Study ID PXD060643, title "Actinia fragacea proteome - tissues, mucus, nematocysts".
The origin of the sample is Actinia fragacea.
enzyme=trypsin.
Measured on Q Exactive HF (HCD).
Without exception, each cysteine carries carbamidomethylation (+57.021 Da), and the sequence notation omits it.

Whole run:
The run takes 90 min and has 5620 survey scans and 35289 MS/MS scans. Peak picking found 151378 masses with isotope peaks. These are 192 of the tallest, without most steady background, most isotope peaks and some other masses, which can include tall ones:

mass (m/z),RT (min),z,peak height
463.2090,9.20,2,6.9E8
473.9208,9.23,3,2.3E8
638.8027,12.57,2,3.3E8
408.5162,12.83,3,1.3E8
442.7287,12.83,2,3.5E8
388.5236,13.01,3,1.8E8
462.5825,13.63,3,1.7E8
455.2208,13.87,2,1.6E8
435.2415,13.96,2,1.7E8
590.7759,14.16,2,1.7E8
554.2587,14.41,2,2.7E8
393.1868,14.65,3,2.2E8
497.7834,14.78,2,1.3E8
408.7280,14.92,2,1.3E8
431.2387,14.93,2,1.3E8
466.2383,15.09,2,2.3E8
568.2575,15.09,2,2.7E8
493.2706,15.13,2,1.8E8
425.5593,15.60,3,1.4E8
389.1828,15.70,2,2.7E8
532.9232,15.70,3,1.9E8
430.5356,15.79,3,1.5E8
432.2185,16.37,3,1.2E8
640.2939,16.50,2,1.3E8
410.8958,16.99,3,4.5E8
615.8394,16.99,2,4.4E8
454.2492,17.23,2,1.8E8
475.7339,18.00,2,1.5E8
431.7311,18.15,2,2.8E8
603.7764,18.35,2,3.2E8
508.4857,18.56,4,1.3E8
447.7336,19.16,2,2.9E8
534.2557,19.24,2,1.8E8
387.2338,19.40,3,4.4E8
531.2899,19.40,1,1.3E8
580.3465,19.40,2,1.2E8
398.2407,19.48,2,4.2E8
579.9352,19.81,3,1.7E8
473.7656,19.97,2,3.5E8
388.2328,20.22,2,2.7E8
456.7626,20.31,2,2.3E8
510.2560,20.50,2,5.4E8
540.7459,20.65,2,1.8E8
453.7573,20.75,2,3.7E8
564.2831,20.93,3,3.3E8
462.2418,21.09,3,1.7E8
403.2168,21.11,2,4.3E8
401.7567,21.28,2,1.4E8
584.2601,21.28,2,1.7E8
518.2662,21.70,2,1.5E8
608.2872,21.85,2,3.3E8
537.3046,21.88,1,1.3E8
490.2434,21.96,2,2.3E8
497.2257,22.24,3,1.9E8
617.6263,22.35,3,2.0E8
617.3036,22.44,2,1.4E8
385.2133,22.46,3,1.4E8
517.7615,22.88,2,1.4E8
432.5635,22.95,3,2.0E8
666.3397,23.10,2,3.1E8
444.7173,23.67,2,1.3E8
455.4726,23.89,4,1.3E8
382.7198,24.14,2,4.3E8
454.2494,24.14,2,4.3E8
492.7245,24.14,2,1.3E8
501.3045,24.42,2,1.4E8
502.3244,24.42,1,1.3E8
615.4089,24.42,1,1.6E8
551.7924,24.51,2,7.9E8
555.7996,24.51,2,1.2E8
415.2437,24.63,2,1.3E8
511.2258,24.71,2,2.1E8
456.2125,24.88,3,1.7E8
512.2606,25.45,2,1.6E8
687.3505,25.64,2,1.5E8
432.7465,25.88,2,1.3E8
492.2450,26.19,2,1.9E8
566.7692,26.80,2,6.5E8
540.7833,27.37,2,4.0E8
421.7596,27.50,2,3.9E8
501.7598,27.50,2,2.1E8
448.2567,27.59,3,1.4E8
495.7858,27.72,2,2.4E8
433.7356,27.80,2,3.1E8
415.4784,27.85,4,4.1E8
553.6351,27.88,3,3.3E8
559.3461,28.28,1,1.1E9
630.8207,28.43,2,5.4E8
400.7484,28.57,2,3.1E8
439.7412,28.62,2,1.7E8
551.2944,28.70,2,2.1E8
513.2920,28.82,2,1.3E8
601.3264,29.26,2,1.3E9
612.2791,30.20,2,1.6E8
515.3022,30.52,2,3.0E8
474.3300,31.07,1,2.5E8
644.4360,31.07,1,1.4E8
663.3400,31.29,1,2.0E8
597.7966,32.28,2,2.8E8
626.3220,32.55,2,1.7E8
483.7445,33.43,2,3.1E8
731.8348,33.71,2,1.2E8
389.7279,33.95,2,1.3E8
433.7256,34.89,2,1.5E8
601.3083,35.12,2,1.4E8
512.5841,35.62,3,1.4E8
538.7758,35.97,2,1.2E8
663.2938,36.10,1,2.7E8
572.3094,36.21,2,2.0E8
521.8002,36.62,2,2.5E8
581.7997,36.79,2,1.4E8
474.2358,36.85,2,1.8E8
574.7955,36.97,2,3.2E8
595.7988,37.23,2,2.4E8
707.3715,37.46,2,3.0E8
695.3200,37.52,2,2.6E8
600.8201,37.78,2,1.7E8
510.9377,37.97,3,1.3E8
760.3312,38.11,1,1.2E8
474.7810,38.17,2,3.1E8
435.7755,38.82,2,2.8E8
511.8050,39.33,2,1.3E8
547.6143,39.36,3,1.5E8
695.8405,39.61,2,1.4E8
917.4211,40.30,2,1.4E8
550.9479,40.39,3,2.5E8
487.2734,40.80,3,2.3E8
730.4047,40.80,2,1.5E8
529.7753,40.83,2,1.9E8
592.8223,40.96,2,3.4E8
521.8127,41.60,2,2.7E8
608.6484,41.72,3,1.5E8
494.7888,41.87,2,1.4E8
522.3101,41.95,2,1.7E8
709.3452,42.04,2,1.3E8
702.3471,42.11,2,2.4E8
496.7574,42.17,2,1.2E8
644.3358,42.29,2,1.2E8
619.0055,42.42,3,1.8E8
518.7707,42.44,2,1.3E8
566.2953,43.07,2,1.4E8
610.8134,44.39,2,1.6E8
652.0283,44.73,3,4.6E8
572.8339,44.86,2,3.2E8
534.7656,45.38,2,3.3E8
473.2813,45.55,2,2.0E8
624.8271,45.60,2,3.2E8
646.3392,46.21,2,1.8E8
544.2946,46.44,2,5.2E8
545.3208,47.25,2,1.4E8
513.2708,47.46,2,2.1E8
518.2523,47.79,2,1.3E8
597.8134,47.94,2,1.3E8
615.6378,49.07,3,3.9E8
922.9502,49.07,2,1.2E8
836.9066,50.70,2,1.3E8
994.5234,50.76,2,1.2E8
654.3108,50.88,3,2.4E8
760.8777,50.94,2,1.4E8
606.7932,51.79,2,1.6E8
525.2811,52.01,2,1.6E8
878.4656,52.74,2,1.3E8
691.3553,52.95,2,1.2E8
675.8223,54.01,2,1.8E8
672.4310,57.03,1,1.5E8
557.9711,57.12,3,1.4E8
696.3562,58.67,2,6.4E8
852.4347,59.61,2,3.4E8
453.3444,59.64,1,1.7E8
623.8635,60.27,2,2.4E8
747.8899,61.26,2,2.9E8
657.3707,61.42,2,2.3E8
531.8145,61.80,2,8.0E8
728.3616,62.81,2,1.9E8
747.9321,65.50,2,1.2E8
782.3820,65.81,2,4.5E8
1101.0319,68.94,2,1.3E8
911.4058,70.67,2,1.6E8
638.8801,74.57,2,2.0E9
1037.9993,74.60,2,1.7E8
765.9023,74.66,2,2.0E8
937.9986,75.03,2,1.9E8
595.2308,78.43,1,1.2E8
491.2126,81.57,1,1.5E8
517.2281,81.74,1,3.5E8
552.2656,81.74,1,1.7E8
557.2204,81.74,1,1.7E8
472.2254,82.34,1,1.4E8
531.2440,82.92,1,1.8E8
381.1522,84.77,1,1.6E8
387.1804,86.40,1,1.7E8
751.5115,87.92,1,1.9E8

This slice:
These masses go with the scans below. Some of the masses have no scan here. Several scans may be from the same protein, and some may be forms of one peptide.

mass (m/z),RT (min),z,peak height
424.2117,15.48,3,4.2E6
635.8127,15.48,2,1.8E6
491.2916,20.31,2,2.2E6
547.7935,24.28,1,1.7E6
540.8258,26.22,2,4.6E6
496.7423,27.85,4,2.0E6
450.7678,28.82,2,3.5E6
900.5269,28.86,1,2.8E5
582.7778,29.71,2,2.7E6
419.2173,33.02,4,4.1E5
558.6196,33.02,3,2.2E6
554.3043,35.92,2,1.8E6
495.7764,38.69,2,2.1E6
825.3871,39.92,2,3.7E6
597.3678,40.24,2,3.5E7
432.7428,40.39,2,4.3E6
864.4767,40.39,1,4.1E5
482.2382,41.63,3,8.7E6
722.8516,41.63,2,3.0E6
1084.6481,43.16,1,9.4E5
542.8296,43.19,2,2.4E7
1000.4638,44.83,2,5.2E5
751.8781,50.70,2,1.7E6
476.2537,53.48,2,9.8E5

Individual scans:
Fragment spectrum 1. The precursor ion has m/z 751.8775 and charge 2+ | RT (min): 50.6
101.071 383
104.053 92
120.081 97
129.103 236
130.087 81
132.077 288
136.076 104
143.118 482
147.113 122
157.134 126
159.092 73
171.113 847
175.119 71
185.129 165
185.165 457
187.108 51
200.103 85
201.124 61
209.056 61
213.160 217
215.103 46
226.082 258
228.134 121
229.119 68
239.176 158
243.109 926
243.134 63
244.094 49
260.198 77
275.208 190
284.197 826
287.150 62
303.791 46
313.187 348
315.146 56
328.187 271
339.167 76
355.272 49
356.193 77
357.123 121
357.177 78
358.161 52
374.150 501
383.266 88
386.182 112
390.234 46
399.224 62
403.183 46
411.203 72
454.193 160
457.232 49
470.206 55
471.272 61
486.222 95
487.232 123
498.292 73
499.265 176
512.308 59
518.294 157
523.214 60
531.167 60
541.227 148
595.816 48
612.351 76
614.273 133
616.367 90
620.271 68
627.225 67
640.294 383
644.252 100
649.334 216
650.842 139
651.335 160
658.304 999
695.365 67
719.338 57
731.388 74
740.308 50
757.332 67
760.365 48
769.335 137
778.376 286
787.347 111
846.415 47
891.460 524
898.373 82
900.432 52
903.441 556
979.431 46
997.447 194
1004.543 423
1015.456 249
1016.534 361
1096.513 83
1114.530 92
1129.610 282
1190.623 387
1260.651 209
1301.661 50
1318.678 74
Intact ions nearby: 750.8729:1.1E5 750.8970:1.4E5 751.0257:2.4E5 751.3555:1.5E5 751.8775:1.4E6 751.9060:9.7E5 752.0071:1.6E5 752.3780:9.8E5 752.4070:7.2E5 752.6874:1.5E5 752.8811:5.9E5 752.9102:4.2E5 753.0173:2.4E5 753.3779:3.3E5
Peak annotations:
101.071	immonium Q
104.053	immonium M
129.103	y1-H2O
130.087	y1-NH3
147.113	y1
226.082	b2-NH3
243.109	b2
260.198	y2
284.197	internal LLG
339.167	internal NEI-H2O
355.272	y3-H2O
357.123	b3-NH3
357.177	internal NEI
374.150	b3
399.224	internal LLGD
470.206	b4-NH3
487.232	b4
616.367	y5
731.388	y6
846.415	y7
903.441	y8
1016.534	y9
1129.610	y10
1260.651	y11
Peptide call: NQMLLGDDNEIIK
Confidence in the match: 0.90
Alternatives: none found
Source protein: Uncharacterized protein LOC116305849 (LOC116305849, A0A6P8J0I3, Actinia tenebrosa)

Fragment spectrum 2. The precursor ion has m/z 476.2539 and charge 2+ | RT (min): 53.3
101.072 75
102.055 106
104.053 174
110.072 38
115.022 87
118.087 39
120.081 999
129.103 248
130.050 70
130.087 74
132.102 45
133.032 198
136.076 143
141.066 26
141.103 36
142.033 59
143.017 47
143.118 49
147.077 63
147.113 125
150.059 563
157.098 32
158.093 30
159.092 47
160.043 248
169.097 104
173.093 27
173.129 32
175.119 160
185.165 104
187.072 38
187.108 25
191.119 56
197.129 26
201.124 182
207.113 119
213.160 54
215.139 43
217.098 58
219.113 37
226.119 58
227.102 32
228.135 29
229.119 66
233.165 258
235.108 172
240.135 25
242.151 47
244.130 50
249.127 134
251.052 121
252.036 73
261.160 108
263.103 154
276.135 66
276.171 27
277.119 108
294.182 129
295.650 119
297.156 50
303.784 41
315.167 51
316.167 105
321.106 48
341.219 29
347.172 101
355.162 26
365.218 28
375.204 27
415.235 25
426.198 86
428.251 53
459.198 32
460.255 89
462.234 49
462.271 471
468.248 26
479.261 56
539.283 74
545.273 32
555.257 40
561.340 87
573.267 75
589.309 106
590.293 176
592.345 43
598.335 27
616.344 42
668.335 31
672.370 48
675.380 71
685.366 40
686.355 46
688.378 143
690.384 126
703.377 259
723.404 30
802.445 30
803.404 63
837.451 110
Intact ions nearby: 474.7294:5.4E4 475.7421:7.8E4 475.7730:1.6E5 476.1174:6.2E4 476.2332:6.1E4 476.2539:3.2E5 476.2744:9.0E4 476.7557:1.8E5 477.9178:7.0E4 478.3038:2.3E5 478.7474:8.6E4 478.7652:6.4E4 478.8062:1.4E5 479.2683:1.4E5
Peak annotations:
101.072	immonium Q
104.053	immonium M
120.081	immonium F
150.059	y1
226.119	b2-H2O
227.102	b2-NH3
244.130	b2
249.127	y2
295.650	b5++
297.156	b3-H2O
315.167	b3
341.219	internal QLV
347.172	internal AFQ
460.255	internal AFQL
462.234	b4
573.267	b5-NH3
590.293	b5
675.380	a6
685.366	b6-H2O
686.355	b6-NH3
703.377	b6
802.445	b7
Peptide call: DKAFQLVM
Confidence in the match: 0.99
Alternatives: none found
Source protein: Actin-related protein 2/3 complex subunit 5 (LOC116303499, A0A6P8IPW5, Actinia tenebrosa)

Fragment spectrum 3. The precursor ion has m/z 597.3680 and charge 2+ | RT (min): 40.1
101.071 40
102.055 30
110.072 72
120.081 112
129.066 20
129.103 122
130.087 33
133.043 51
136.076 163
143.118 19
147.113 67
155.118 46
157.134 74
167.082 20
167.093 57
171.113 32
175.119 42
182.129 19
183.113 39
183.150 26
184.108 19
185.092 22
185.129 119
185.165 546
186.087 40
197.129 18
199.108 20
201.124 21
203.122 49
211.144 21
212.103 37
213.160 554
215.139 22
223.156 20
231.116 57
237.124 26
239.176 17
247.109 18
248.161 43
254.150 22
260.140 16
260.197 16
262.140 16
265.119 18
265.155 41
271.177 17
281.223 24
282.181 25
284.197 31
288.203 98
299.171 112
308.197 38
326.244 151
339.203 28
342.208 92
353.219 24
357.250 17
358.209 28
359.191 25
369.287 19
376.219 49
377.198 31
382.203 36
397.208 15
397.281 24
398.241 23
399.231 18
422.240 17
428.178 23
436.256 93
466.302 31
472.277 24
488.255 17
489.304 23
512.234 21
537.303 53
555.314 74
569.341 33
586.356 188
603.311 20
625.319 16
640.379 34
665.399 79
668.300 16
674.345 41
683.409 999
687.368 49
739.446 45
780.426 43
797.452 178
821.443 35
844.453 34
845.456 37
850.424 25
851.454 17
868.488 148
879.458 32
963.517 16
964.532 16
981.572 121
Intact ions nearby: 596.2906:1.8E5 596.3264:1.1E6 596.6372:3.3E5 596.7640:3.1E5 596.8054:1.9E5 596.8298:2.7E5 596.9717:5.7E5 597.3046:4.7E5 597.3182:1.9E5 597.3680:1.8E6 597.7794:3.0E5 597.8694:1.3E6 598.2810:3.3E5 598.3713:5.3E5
Peak annotations:
101.071	immonium Q
129.103	y1-H2O
130.087	y1-NH3
147.113	y1
157.134	internal LA-CO
183.150	internal PL-CO
184.108	internal NP-CO
185.129	internal LA
185.165	a2
186.087	internal AN
211.144	internal PL
212.103	internal NP
213.160	b2
248.161	y2
284.197	internal VLA
299.171	internal LAN
308.197	internal PPL
326.244	b3
339.203	internal PLQ
342.208	y6++
358.209	y3-H2O
359.191	y3-NH3
369.287	a4
376.219	y3
397.281	b4
398.241	internal VLAN
399.231	y7++
422.240	internal NPPL
436.256	internal PPLQ
472.277	y4-NH3
489.304	y4
537.303	internal PPLQT
586.356	y5
665.399	y6-H2O
683.409	y6
780.426	y7-NH3
797.452	y7
868.488	y8
981.572	y9
Peptide call: LVLANPPLQTK
Confidence in the match: 0.99
Alternatives: none found
Source protein: Actin-related protein 2/3 complex subunit 5 (LOC116303499, A0A6P8IPW5, Actinia tenebrosa)

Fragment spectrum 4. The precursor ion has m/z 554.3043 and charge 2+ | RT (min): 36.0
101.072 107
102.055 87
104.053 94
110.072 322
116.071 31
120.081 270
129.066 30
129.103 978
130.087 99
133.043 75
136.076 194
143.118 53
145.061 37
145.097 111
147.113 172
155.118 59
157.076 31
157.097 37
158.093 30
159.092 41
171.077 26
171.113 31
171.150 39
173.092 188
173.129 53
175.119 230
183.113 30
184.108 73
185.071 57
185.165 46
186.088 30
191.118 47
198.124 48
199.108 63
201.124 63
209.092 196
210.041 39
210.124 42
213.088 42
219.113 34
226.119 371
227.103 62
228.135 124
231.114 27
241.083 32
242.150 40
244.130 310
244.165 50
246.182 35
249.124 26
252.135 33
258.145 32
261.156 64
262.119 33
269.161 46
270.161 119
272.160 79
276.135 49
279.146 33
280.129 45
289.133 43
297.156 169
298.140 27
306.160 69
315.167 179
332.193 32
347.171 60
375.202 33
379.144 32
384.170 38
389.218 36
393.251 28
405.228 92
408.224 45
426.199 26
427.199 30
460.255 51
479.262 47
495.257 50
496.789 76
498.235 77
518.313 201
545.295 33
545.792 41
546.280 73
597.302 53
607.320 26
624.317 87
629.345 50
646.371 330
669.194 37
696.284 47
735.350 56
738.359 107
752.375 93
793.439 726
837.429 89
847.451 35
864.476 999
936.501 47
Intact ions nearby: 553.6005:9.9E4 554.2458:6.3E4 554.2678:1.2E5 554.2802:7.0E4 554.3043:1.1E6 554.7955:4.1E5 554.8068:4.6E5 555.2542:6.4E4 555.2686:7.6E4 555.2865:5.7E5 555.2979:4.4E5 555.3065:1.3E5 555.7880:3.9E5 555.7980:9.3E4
Compared with scan 2, the neutral mass is about 156.10 Da heavier. Recurring here: scan 2's b2 and b3. Shifted by that mass: scan 2's y1 to 306.160 (y2 here), y2 to 405.228 (y3 here).
Peak annotations:
101.072	immonium Q
104.053	immonium M
120.081	immonium F
158.093	y1-NH3
175.119	y1
191.118	internal AF-CO
219.113	internal AF
226.119	b2-H2O
227.103	b2-NH3
231.114	internal VM
242.150	internal QL
244.130	b2
276.135	internal FQ
289.133	y2-NH3
297.156	b3-H2O
298.140	b3-NH3
306.160	y2
315.167	b3
347.171	internal AFQ
389.218	internal FQL
405.228	y3
460.255	internal AFQL
496.789	y8++
518.313	y4
545.295	precursor-H2O++
545.792	precursor-NH3++
629.345	y5-NH3
646.371	y5
793.439	y6
847.451	y7-NH3
864.476	y7
Peptide call: DKAFQLVMR
Confidence in the match: 0.99
Alternatives: none found
Source protein: Actin-related protein 2/3 complex subunit 5 (LOC116303499, A0A6P8IPW5, Actinia tenebrosa)

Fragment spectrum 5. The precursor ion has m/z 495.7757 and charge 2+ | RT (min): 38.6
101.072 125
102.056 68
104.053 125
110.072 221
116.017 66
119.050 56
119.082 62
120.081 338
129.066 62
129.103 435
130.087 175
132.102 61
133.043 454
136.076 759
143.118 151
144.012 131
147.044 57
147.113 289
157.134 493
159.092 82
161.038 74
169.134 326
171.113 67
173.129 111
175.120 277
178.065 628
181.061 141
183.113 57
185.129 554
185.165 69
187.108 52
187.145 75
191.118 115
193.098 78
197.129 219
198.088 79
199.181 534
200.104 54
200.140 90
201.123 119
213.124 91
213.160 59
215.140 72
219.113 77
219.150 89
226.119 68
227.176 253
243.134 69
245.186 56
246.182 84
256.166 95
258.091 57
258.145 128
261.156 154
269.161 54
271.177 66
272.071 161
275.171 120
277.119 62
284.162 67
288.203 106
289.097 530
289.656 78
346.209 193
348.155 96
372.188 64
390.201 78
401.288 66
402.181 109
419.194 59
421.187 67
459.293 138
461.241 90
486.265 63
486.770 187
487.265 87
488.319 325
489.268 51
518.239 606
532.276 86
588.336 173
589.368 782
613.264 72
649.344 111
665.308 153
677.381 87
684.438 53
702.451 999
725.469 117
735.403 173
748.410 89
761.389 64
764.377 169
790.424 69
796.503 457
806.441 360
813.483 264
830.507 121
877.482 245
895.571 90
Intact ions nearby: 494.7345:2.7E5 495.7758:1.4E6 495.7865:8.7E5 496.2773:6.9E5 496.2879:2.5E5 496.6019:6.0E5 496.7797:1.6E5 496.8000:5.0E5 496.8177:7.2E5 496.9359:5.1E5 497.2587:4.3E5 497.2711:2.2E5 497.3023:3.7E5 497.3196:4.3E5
Peak annotations:
101.072	immonium Q
133.043	a1
175.120	y1
271.177	y2-NH3
272.071	b2-NH3
288.203	y2
289.097	b2
401.288	y3
402.181	b3
486.770	precursor-H2O++
487.265	precursor-NH3++
488.319	y4
589.368	y5
684.438	y6-H2O
702.451	y6
813.483	y7-NH3
830.507	y7
Peptide call: CQLTSILR
Confidence in the match: 0.99
Alternatives: none found
Source protein: Uncharacterized protein LOC116305849 (LOC116305849, A0A6P8J0I3, Actinia tenebrosa)
Likely also present: LAAFELAQK [z=2] - y1 147.113, b2 185.129, b3 256.166, y2 275.171, y3 346.209, y4 459.293, b5 532.276, y5 588.336, y6 735.403, y7 806.441, y8 877.482

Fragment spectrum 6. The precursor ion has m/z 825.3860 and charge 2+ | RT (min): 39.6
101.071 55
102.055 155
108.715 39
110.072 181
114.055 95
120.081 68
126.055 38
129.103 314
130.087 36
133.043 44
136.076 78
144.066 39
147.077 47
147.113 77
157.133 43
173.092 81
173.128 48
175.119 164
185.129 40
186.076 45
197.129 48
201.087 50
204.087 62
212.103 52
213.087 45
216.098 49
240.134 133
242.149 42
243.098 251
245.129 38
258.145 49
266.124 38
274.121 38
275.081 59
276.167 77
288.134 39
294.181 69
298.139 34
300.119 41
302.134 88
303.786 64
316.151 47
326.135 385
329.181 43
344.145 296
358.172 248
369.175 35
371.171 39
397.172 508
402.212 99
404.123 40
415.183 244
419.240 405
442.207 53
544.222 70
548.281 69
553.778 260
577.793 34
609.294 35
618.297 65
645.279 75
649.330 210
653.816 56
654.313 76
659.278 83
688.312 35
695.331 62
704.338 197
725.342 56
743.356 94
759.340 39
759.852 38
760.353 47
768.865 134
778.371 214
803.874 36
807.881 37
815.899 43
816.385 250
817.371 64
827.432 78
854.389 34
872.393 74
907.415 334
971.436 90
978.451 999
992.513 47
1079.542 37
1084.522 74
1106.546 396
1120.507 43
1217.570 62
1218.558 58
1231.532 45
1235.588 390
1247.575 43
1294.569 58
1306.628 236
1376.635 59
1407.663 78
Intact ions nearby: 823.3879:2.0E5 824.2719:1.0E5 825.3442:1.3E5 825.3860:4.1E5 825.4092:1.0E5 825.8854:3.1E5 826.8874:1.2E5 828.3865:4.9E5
Peak annotations: none made
Peptide call: unknown

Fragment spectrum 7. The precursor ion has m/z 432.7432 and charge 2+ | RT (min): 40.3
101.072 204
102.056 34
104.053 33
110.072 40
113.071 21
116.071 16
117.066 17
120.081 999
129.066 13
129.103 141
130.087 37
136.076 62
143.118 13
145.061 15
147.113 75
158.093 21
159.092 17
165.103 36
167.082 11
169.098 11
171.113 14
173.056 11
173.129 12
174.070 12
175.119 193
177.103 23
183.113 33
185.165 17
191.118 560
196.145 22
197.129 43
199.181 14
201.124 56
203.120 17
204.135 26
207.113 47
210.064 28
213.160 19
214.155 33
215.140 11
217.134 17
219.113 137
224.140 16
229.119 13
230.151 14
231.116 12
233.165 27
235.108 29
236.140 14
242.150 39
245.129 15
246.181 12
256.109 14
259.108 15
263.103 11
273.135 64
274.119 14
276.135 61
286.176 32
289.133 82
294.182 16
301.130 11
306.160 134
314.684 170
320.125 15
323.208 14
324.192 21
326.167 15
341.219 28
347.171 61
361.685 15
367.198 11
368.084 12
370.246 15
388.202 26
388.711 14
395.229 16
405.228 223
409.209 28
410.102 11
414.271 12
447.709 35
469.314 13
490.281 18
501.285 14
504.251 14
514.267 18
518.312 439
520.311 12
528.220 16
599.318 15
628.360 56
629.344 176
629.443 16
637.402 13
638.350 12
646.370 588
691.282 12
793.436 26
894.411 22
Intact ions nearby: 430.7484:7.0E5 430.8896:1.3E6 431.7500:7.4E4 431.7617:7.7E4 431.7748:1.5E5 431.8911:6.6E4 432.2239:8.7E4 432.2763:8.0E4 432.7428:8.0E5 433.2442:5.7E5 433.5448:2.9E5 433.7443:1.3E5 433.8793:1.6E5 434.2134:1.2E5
Compared with scan 4, the neutral mass is about 243.12 Da lighter. The peaks in common include that scan's y1, y2, y3, y4, y5 and y6.
Peak annotations:
101.072	immonium Q
104.053	immonium M
120.081	immonium F
158.093	y1-NH3
175.119	y1
185.165	internal LV-CO
191.118	a2
203.120	internal VM-CO
213.160	internal LV
214.155	internal QL-CO
219.113	b2
231.116	internal VM
242.150	internal QL
276.135	internal FQ
289.133	y2-NH3
306.160	y2
341.219	internal QLV
347.171	b3
388.202	y3-NH3
388.711	y6-NH3++
405.228	y3
501.285	y4-NH3
518.312	y4
629.344	y5-NH3
646.370	y5
793.436	y6
Peptide call: AFQLVMR
Confidence in the match: 0.99
Alternatives: none found
Source protein: Actin-related protein 2/3 complex subunit 5 (LOC116303499, A0A6P8IPW5, Actinia tenebrosa)

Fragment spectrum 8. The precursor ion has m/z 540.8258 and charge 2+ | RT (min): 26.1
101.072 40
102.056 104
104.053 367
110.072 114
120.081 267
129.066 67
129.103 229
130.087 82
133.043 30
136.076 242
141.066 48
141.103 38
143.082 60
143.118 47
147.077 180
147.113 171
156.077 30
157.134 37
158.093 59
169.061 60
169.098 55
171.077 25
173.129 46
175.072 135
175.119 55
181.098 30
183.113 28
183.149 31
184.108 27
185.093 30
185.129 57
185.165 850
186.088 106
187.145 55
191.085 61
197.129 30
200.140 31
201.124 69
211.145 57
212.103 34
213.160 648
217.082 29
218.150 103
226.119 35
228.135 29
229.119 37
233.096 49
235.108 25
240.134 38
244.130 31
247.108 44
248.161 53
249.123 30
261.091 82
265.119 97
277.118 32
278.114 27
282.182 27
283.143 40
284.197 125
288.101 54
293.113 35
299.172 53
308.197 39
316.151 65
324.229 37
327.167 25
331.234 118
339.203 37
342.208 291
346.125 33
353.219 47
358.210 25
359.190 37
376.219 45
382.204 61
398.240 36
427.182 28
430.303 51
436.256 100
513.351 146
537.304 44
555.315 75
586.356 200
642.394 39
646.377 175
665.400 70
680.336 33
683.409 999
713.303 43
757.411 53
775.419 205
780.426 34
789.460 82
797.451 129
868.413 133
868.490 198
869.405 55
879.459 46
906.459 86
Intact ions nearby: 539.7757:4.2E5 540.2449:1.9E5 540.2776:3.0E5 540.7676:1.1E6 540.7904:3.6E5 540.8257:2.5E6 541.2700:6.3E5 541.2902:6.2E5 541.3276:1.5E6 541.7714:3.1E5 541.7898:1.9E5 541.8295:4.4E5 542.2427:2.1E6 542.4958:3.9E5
Relative to scan 3, the neutral mass is about 113.08 Da lighter. The peaks in common include scan 3's y1, y2, y3, y5, y6, y6++, y7 and y8. Shifted by that mass: scan 3's b3 to 213.160 (b2 here), b4 to 284.197 (b3 here).
Peak annotations:
101.072	immonium Q
129.103	y1-H2O
130.087	y1-NH3
147.113	y1
157.134	internal LA-CO
158.093	internal AN-CO
183.149	internal PL-CO
184.108	internal NP-CO
185.129	internal LA
185.165	a2
186.088	internal AN
211.145	internal PL
212.103	internal NP
213.160	b2
248.161	y2
284.197	b3
299.172	internal LAN
308.197	internal PPL
339.203	internal PLQ
342.208	y6++
358.210	y3-H2O
359.190	y3-NH3
376.219	y3
398.240	b4
436.256	internal PPLQ
537.304	internal PPLQT
586.356	y5
665.400	y6-H2O
683.409	y6
780.426	y7-NH3
797.451	y7
868.490	y8
Peptide call: VLANPPLQTK
Confidence in the match: 0.99
Alternatives: none found
Source protein: Actin-related protein 2/3 complex subunit 5 (LOC116303499, A0A6P8IPW5, Actinia tenebrosa)

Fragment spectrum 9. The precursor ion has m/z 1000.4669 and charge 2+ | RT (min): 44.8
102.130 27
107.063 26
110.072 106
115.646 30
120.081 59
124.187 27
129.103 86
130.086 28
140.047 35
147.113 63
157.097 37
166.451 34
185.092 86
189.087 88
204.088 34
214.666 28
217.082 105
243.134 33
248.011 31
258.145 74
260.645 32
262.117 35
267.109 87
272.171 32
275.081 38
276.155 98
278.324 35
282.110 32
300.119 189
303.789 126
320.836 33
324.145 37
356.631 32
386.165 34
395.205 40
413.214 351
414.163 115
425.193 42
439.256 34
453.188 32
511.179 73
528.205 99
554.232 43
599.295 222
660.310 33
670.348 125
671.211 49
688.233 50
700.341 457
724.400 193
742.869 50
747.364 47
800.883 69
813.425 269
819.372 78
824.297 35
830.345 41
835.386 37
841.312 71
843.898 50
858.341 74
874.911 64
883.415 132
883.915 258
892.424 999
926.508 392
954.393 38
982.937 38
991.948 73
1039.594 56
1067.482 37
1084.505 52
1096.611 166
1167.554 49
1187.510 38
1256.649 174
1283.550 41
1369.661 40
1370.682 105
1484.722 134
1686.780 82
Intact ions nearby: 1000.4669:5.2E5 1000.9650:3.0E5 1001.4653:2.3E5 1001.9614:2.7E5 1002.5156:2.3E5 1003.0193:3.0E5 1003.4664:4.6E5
Peak annotations:
110.072	immonium H
129.103	y1-H2O
130.086	y1-NH3
147.113	y1
157.097	internal PS-CO
185.092	internal PS
189.087	a2
217.082	b2
258.145	y2-H2O
267.109	internal HE
275.081	internal NC
276.155	y2
282.110	internal PSD-H2O
300.119	internal PSD
324.145	internal WH
395.205	y3-H2O
413.214	y3
414.163	internal PSDN
425.193	internal TWH
453.188	internal WHE
528.205	internal PSDNN
554.232	internal TWHE
599.295	y4
688.233	internal PSDNNC
700.341	y5
742.869	y12++
813.425	y6
835.386	y14-NH3++
843.898	y14++
883.415	y15-H2O++
883.915	y15-NH3++
892.424	y15++
926.508	y7
991.948	precursor-NH3++
1039.594	y8
1096.611	y9
1187.510	b11
1256.649	y10
1283.550	b12-NH3
1370.682	y11
1484.722	y12
1686.780	y14
Peptide call: SEPSDNNCGILLTWHEK
Confidence in the match: 0.99
Alternatives: none found
Source protein: Actin-related protein 2/3 complex subunit 5 (LOC116303499, A0A6P8IPW5, Actinia tenebrosa)

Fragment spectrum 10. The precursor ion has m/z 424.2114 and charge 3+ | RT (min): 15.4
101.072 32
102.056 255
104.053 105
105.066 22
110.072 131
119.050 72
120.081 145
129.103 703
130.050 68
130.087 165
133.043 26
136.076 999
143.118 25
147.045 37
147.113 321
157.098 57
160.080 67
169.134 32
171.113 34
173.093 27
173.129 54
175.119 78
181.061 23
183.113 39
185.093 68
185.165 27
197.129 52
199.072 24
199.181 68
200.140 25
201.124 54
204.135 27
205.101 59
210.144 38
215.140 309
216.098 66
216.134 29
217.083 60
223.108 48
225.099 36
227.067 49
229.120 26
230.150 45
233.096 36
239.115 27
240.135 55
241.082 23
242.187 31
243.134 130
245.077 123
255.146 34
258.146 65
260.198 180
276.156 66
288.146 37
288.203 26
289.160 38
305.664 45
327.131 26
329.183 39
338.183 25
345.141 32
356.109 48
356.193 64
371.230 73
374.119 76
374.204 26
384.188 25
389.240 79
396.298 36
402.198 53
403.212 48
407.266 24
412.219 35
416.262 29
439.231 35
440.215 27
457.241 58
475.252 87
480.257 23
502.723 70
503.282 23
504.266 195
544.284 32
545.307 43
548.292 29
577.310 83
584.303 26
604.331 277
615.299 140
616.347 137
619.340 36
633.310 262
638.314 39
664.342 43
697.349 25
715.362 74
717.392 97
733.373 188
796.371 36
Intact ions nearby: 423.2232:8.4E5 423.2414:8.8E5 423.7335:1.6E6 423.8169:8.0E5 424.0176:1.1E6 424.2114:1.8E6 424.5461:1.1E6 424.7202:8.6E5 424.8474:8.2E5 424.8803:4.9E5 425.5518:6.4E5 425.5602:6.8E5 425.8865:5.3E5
Peak annotations:
102.056	immonium E
129.103	y1-H2O
130.087	y1-NH3
136.076	immonium Y
147.113	y1
230.150	b2
242.187	y2-H2O
260.198	y2
356.109	internal EDE-H2O
371.230	y3-H2O
374.119	internal EDE
374.204	internal KGTS
389.240	y3
457.241	b5-H2O
475.252	b5
504.266	y4
615.299	y5-H2O
633.310	y5
638.314	b6
796.371	y6
Peptide call: TKGTSYEDELK
Confidence in the match: 0.98
Alternatives: none found
Source protein: Calmodulin-like (LOC116305663, A0A6P8IVY9, Actinia tenebrosa)

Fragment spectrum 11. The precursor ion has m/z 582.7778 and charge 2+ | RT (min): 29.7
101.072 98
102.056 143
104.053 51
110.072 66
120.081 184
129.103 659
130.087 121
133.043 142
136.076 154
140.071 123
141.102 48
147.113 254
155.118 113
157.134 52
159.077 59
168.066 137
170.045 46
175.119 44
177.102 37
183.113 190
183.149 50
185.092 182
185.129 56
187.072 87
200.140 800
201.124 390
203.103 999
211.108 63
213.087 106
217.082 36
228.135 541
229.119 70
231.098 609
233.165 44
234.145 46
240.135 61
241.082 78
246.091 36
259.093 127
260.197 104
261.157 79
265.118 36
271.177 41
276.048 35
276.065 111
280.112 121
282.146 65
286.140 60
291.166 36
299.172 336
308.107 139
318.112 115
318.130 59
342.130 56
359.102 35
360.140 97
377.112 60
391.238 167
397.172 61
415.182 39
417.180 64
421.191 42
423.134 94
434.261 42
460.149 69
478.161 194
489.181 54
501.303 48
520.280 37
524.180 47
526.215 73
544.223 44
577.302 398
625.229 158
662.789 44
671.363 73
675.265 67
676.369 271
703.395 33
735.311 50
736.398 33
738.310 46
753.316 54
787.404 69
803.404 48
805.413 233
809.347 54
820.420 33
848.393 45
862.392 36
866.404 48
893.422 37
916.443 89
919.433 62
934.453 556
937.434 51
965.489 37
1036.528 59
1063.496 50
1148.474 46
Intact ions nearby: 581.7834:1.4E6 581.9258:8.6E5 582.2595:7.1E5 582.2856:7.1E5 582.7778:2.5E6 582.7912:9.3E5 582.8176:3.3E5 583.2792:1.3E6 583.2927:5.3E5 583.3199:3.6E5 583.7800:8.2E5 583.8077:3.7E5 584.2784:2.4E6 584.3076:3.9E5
Peak annotations:
102.056	immonium E
104.053	immonium M
129.103	y1-H2O
130.087	y1-NH3
147.113	y1
203.103	a2
213.087	b2-H2O
231.098	b2
260.197	y2
286.140	internal EVG
318.112	internal GEM
342.130	b3-H2O
360.140	b3
391.238	y3
415.182	internal EEVG
417.180	internal VGEM
489.181	b4
520.280	y4
577.302	y5
676.369	y6
787.404	y7-H2O
805.413	y7
916.443	y8-H2O
934.453	y8
1063.496	y9
Peptide call: TEEEVGEMIK
Confidence in the match: 0.99
Alternatives: none found
Source protein: Calmodulin-like (LOC116305663, A0A6P8IVY9, Actinia tenebrosa)

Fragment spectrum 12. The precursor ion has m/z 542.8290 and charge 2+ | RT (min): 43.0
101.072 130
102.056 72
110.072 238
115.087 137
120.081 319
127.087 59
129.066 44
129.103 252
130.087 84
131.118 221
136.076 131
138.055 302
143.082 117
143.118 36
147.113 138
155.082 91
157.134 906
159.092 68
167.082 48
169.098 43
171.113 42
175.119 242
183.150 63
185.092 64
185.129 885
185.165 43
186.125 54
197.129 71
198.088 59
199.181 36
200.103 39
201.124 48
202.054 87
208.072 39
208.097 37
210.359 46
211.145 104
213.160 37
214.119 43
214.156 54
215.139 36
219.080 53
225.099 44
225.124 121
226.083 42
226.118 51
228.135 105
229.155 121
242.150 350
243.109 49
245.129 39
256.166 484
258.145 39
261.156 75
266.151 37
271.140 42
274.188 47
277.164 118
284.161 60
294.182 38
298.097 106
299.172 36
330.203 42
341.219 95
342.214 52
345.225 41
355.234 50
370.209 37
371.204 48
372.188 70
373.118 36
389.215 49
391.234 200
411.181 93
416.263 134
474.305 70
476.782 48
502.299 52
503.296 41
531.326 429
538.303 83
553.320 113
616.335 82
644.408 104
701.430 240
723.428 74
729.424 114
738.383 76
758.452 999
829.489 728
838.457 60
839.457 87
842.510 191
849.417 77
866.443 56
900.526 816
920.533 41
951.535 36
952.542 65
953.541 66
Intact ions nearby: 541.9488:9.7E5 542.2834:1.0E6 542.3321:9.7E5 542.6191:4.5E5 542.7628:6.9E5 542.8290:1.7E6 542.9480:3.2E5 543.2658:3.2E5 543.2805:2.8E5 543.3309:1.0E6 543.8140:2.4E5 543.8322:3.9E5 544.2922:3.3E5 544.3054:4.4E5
Peak annotations:
101.072	internal AG-CO
115.087	internal AA-CO
129.066	internal AG
143.082	internal AA
143.118	internal GL-CO
157.134	a2
171.113	internal GL
175.119	y1
185.129	b2
185.165	internal IV-CO
200.103	internal AAG
201.124	internal SI
213.160	internal IV
228.135	internal GGL
256.166	b3
258.145	internal LGS
274.188	y2
299.172	internal AGGL
342.214	y7-H2O++
474.305	y4
531.326	y5
644.408	y6
701.430	y7
758.452	y8
829.489	y9
900.526	y10
Peptide call: ALAAGGLGSIVR
Confidence in the match: 0.99
Alternatives: none found
Source protein: Actin-related protein 2/3 complex subunit 5 (LOC116303499, A0A6P8IPW5, Actinia tenebrosa)
Likely also present: QNM[+15.9949]PSVIDGIHALGR [z=3] - b2 243.109, y3 345.225, y4 416.263, y5 553.320, y7 723.428, y8 838.457, y9 951.535

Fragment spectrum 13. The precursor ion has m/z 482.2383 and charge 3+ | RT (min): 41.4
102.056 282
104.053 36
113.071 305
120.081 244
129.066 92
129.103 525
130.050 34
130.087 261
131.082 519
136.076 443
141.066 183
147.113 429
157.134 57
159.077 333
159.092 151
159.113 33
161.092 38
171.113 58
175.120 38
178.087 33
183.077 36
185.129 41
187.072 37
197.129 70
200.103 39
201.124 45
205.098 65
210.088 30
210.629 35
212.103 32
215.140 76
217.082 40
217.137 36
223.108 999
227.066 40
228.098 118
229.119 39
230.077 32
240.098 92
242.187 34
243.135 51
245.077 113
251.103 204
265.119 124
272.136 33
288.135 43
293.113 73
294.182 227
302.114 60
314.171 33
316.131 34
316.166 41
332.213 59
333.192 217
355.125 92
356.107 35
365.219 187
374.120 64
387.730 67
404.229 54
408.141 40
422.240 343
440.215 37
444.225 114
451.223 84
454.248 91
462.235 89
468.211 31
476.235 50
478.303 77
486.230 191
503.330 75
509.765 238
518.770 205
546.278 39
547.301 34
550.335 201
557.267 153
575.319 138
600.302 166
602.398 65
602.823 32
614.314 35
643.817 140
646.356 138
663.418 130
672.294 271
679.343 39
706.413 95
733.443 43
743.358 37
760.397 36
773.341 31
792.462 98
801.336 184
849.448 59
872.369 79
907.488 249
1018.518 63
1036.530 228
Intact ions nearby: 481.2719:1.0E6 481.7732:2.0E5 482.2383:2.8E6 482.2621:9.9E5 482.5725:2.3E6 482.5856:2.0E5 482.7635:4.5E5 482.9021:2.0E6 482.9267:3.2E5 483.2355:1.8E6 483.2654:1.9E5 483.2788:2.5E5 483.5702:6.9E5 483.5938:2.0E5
Peak annotations:
102.056	immonium E
120.081	immonium F
129.066	internal GA
129.103	y1-H2O
130.087	y1-NH3
131.082	a2
136.076	immonium Y
141.066	b2-H2O
147.113	y1
159.077	b2
215.140	internal EL-CO
217.082	internal ED-CO
223.108	internal SY-CO
227.066	internal ED-H2O
228.098	b3-H2O
242.187	internal LK
243.135	internal EL
245.077	internal ED
251.103	internal SY
265.119	internal YE-CO
293.113	internal YE
294.182	y2
332.213	y6++
356.107	internal EDE-H2O
365.219	y3
374.120	internal EDE
387.730	y7-H2O++
404.229	y4-H2O
408.141	internal YED
422.240	y4
454.248	y8++
476.235	precursor-H2O+++
509.765	y9-H2O++
518.770	y9++
550.335	y5
600.302	y10++
643.817	y11++
663.418	y6
792.462	y7
907.488	y8
1018.518	y9-H2O
1036.530	y9
Peptide call: GTSYEDELKGAFK
Confidence in the match: 0.99
Alternatives: none found
Source protein: Calmodulin-like (LOC116305663, A0A6P8IVY9, Actinia tenebrosa)
Likely also present: DRVDADEALEWK [z=3] - b2 272.136, y2 333.192, y3 462.235, b4 486.230, b5 557.267, y4 575.319, y5 646.356, b6 672.294, b7 801.336, b8 872.369

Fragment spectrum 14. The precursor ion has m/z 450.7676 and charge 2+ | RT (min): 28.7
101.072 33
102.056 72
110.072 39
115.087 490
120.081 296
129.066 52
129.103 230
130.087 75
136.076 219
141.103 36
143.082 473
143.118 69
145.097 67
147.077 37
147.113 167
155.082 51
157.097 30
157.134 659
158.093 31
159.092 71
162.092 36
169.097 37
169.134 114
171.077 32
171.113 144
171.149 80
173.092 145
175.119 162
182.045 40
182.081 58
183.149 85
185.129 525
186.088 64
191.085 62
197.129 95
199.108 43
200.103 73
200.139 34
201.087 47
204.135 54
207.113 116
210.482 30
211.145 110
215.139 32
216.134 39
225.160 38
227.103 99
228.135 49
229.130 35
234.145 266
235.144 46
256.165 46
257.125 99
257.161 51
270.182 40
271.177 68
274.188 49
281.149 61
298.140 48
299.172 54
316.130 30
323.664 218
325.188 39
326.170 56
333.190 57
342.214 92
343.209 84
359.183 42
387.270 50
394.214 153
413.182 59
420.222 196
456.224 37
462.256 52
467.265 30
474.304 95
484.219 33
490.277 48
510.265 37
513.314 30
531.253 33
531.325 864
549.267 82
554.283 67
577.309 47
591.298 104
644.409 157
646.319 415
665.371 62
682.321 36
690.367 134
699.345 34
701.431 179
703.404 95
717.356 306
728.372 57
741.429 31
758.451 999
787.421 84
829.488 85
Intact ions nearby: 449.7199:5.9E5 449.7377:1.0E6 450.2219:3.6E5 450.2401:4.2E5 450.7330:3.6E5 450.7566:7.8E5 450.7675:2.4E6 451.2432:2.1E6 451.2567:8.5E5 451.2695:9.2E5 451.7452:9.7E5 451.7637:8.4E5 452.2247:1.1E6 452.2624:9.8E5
Against scan 12, the neutral mass is about 184.12 Da lighter. Recurring here: that scan's y1, y2, y4, y5, y6, y7, y8 and y9.
Peak annotations:
115.087	a2
143.082	b2
158.093	y1-NH3
175.119	y1
186.088	internal AGG
200.103	b3
228.135	internal GGL
229.130	a4
257.125	b4
257.161	y2-NH3
274.188	y2
299.172	internal AGGL
342.214	y7-H2O++
387.270	y3
474.304	y4
513.314	y5-H2O
531.325	y5
644.409	y6
701.431	y7
741.429	y8-NH3
758.451	y8
829.488	y9
Peptide call: AAGGLGSIVR
Confidence in the match: 0.99
Alternatives: none found
Source protein: Actin-related protein 2/3 complex subunit 5 (LOC116303499, A0A6P8IPW5, Actinia tenebrosa)

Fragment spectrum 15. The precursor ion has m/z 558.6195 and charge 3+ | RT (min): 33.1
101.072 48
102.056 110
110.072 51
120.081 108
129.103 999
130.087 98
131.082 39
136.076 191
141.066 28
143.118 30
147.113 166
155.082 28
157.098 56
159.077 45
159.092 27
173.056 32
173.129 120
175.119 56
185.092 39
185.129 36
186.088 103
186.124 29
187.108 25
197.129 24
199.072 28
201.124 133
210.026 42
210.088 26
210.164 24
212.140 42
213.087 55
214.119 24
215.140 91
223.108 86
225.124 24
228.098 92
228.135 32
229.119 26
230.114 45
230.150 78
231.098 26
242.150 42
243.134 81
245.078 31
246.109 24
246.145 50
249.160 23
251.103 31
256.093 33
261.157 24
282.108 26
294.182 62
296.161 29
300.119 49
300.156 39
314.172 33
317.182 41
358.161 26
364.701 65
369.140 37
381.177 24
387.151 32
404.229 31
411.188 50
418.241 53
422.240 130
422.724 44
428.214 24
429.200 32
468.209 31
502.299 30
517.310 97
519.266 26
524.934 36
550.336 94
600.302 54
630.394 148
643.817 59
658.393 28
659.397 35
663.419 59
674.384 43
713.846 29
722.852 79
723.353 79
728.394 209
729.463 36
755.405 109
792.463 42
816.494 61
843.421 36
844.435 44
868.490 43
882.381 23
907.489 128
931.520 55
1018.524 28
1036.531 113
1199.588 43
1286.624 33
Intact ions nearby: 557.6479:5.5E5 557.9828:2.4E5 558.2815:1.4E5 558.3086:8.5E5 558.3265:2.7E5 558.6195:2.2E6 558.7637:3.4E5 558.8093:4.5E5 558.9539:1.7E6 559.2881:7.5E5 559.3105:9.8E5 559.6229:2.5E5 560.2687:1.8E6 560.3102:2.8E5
Against scan 13, this peptide measures about 229.14 Da heavier. Recurring here: scan 13's y4, y5, y6, y7, y8, y9, y10++ and y11++.
Peak annotations:
102.056	immonium E
120.081	immonium F
129.103	y1-H2O
130.087	y1-NH3
136.076	immonium Y
147.113	y1
212.140	b2-H2O
228.098	internal GTS-H2O
230.150	b2
246.109	internal GTS
294.182	y2
358.161	internal DEL
404.229	y4-H2O
422.240	y4
524.934	y14+++
550.336	y5
600.302	y10++
643.817	y11++
663.419	y6
713.846	y13-H2O++
722.852	y13++
723.353	y13++ 13C
792.463	y7
882.381	b8
907.489	y8
1018.524	y9-H2O
1036.531	y9
1199.588	y10
1286.624	y11
Peptide call: TKGTSYEDELKGAFK
Confidence in the match: 0.99
Alternatives: none found
Source protein: Calmodulin-like (LOC116305663, A0A6P8IVY9, Actinia tenebrosa)

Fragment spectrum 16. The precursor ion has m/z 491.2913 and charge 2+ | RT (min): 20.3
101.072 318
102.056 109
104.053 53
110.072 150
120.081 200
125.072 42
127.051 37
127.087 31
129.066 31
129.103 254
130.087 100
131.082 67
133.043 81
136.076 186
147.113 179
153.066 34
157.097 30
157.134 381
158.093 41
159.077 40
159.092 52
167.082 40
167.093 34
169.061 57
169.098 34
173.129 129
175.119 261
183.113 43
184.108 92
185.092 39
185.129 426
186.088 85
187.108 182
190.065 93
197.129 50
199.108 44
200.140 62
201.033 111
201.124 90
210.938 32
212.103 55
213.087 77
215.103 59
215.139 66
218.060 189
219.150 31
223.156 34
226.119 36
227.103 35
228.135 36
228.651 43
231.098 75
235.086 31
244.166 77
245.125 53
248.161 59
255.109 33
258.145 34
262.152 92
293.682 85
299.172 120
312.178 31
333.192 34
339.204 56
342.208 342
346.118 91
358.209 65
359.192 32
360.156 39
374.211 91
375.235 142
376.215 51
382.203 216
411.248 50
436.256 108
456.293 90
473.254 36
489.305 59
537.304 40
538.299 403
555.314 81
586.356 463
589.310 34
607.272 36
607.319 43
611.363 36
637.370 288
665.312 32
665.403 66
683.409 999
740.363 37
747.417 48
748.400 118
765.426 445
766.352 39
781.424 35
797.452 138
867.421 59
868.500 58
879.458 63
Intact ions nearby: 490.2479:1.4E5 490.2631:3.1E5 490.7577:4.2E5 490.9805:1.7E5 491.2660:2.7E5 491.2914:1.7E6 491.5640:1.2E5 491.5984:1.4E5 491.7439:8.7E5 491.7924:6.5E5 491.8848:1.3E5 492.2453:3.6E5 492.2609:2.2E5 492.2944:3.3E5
Against scan 8, the neutral mass is about 99.07 Da lighter. Recurring here: scan 8's y1, y2, y3, y5, y6, y6++ and y7. Moved by the same mass: that scan's b3 to 185.129 (b2 here), b4 to 299.172 (b3 here).
Peak annotations:
101.072	immonium Q
129.103	y1-H2O
130.087	y1-NH3
147.113	y1
157.134	a2
185.129	b2
248.161	y2
293.682	y5++
299.172	b3
339.204	internal PLQ
342.208	y6++
358.209	y3-H2O
359.192	y3-NH3
376.215	y3
436.256	internal PPLQ
489.305	y4
537.304	internal PPLQT
586.356	y5
665.403	y6-H2O
683.409	y6
797.452	y7
Peptide call: LANPPLQTK
Confidence in the match: 0.99
Alternatives: none found
Source protein: Actin-related protein 2/3 complex subunit 5 (LOC116303499, A0A6P8IPW5, Actinia tenebrosa)

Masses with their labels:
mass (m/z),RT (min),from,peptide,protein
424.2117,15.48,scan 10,TKGTSYEDELK,Calmodulin-like (A0A6P8IVY9)
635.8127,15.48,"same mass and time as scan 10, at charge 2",TKGTSYEDELK,Calmodulin-like (A0A6P8IVY9)
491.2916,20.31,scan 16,LANPPLQTK,Actin-related protein 2/3 complex subunit 5 (A0A6P8IPW5)
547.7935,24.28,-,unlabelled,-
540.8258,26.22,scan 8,VLANPPLQTK,Actin-related protein 2/3 complex subunit 5 (A0A6P8IPW5)
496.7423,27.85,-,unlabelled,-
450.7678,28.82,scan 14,AAGGLGSIVR,Actin-related protein 2/3 complex subunit 5 (A0A6P8IPW5)
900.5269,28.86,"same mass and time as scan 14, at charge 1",AAGGLGSIVR,Actin-related protein 2/3 complex subunit 5 (A0A6P8IPW5)
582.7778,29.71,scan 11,TEEEVGEMIK,Calmodulin-like (A0A6P8IVY9)
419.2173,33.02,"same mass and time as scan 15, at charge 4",TKGTSYEDELKGAFK,Calmodulin-like (A0A6P8IVY9)
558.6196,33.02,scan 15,TKGTSYEDELKGAFK,Calmodulin-like (A0A6P8IVY9)
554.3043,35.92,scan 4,DKAFQLVMR,Actin-related protein 2/3 complex subunit 5 (A0A6P8IPW5)
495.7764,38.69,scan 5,CQLTSILR,Uncharacterized protein LOC116305849 (A0A6P8J0I3)
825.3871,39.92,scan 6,unlabelled,-
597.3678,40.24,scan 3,LVLANPPLQTK,Actin-related protein 2/3 complex subunit 5 (A0A6P8IPW5)
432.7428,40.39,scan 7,AFQLVMR,Actin-related protein 2/3 complex subunit 5 (A0A6P8IPW5)
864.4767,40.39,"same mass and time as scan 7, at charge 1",AFQLVMR,Actin-related protein 2/3 complex subunit 5 (A0A6P8IPW5)
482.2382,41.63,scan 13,GTSYEDELKGAFK,Calmodulin-like (A0A6P8IVY9)
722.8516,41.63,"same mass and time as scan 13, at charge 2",GTSYEDELKGAFK,Calmodulin-like (A0A6P8IVY9)
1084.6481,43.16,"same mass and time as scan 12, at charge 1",ALAAGGLGSIVR,Actin-related protein 2/3 complex subunit 5 (A0A6P8IPW5)
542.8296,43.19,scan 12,ALAAGGLGSIVR,Actin-related protein 2/3 complex subunit 5 (A0A6P8IPW5)
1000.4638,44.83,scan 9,SEPSDNNCGILLTWHEK,Actin-related protein 2/3 complex subunit 5 (A0A6P8IPW5)
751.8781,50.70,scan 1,NQMLLGDDNEIIK,Uncharacterized protein LOC116305849 (A0A6P8J0I3)
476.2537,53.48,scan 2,DKAFQLVM,Actin-related protein 2/3 complex subunit 5 (A0A6P8IPW5)

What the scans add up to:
- Scans 1 and 5: 2 peptides of Uncharacterized protein LOC116305849 (LOC116305849, A0A6P8J0I3, Actinia tenebrosa). These scans cover residues 219-226 and 248-260 of its 418 residues.
- Scans 2, 3, 4, 7, 8, 9, 12, 14 and 16: 9 peptides of Actin-related protein 2/3 complex subunit 5 (LOC116303499, A0A6P8IPW5, Actinia tenebrosa). These scans cover residues 55-65, 71-79 and 113-141 of its 171 residues.
- Scans 10, 11, 13 and 15: 4 peptides of Calmodulin-like (LOC116305663, A0A6P8IVY9, Actinia tenebrosa). These scans cover residues 77-91 and 118-127 of its 154 residues.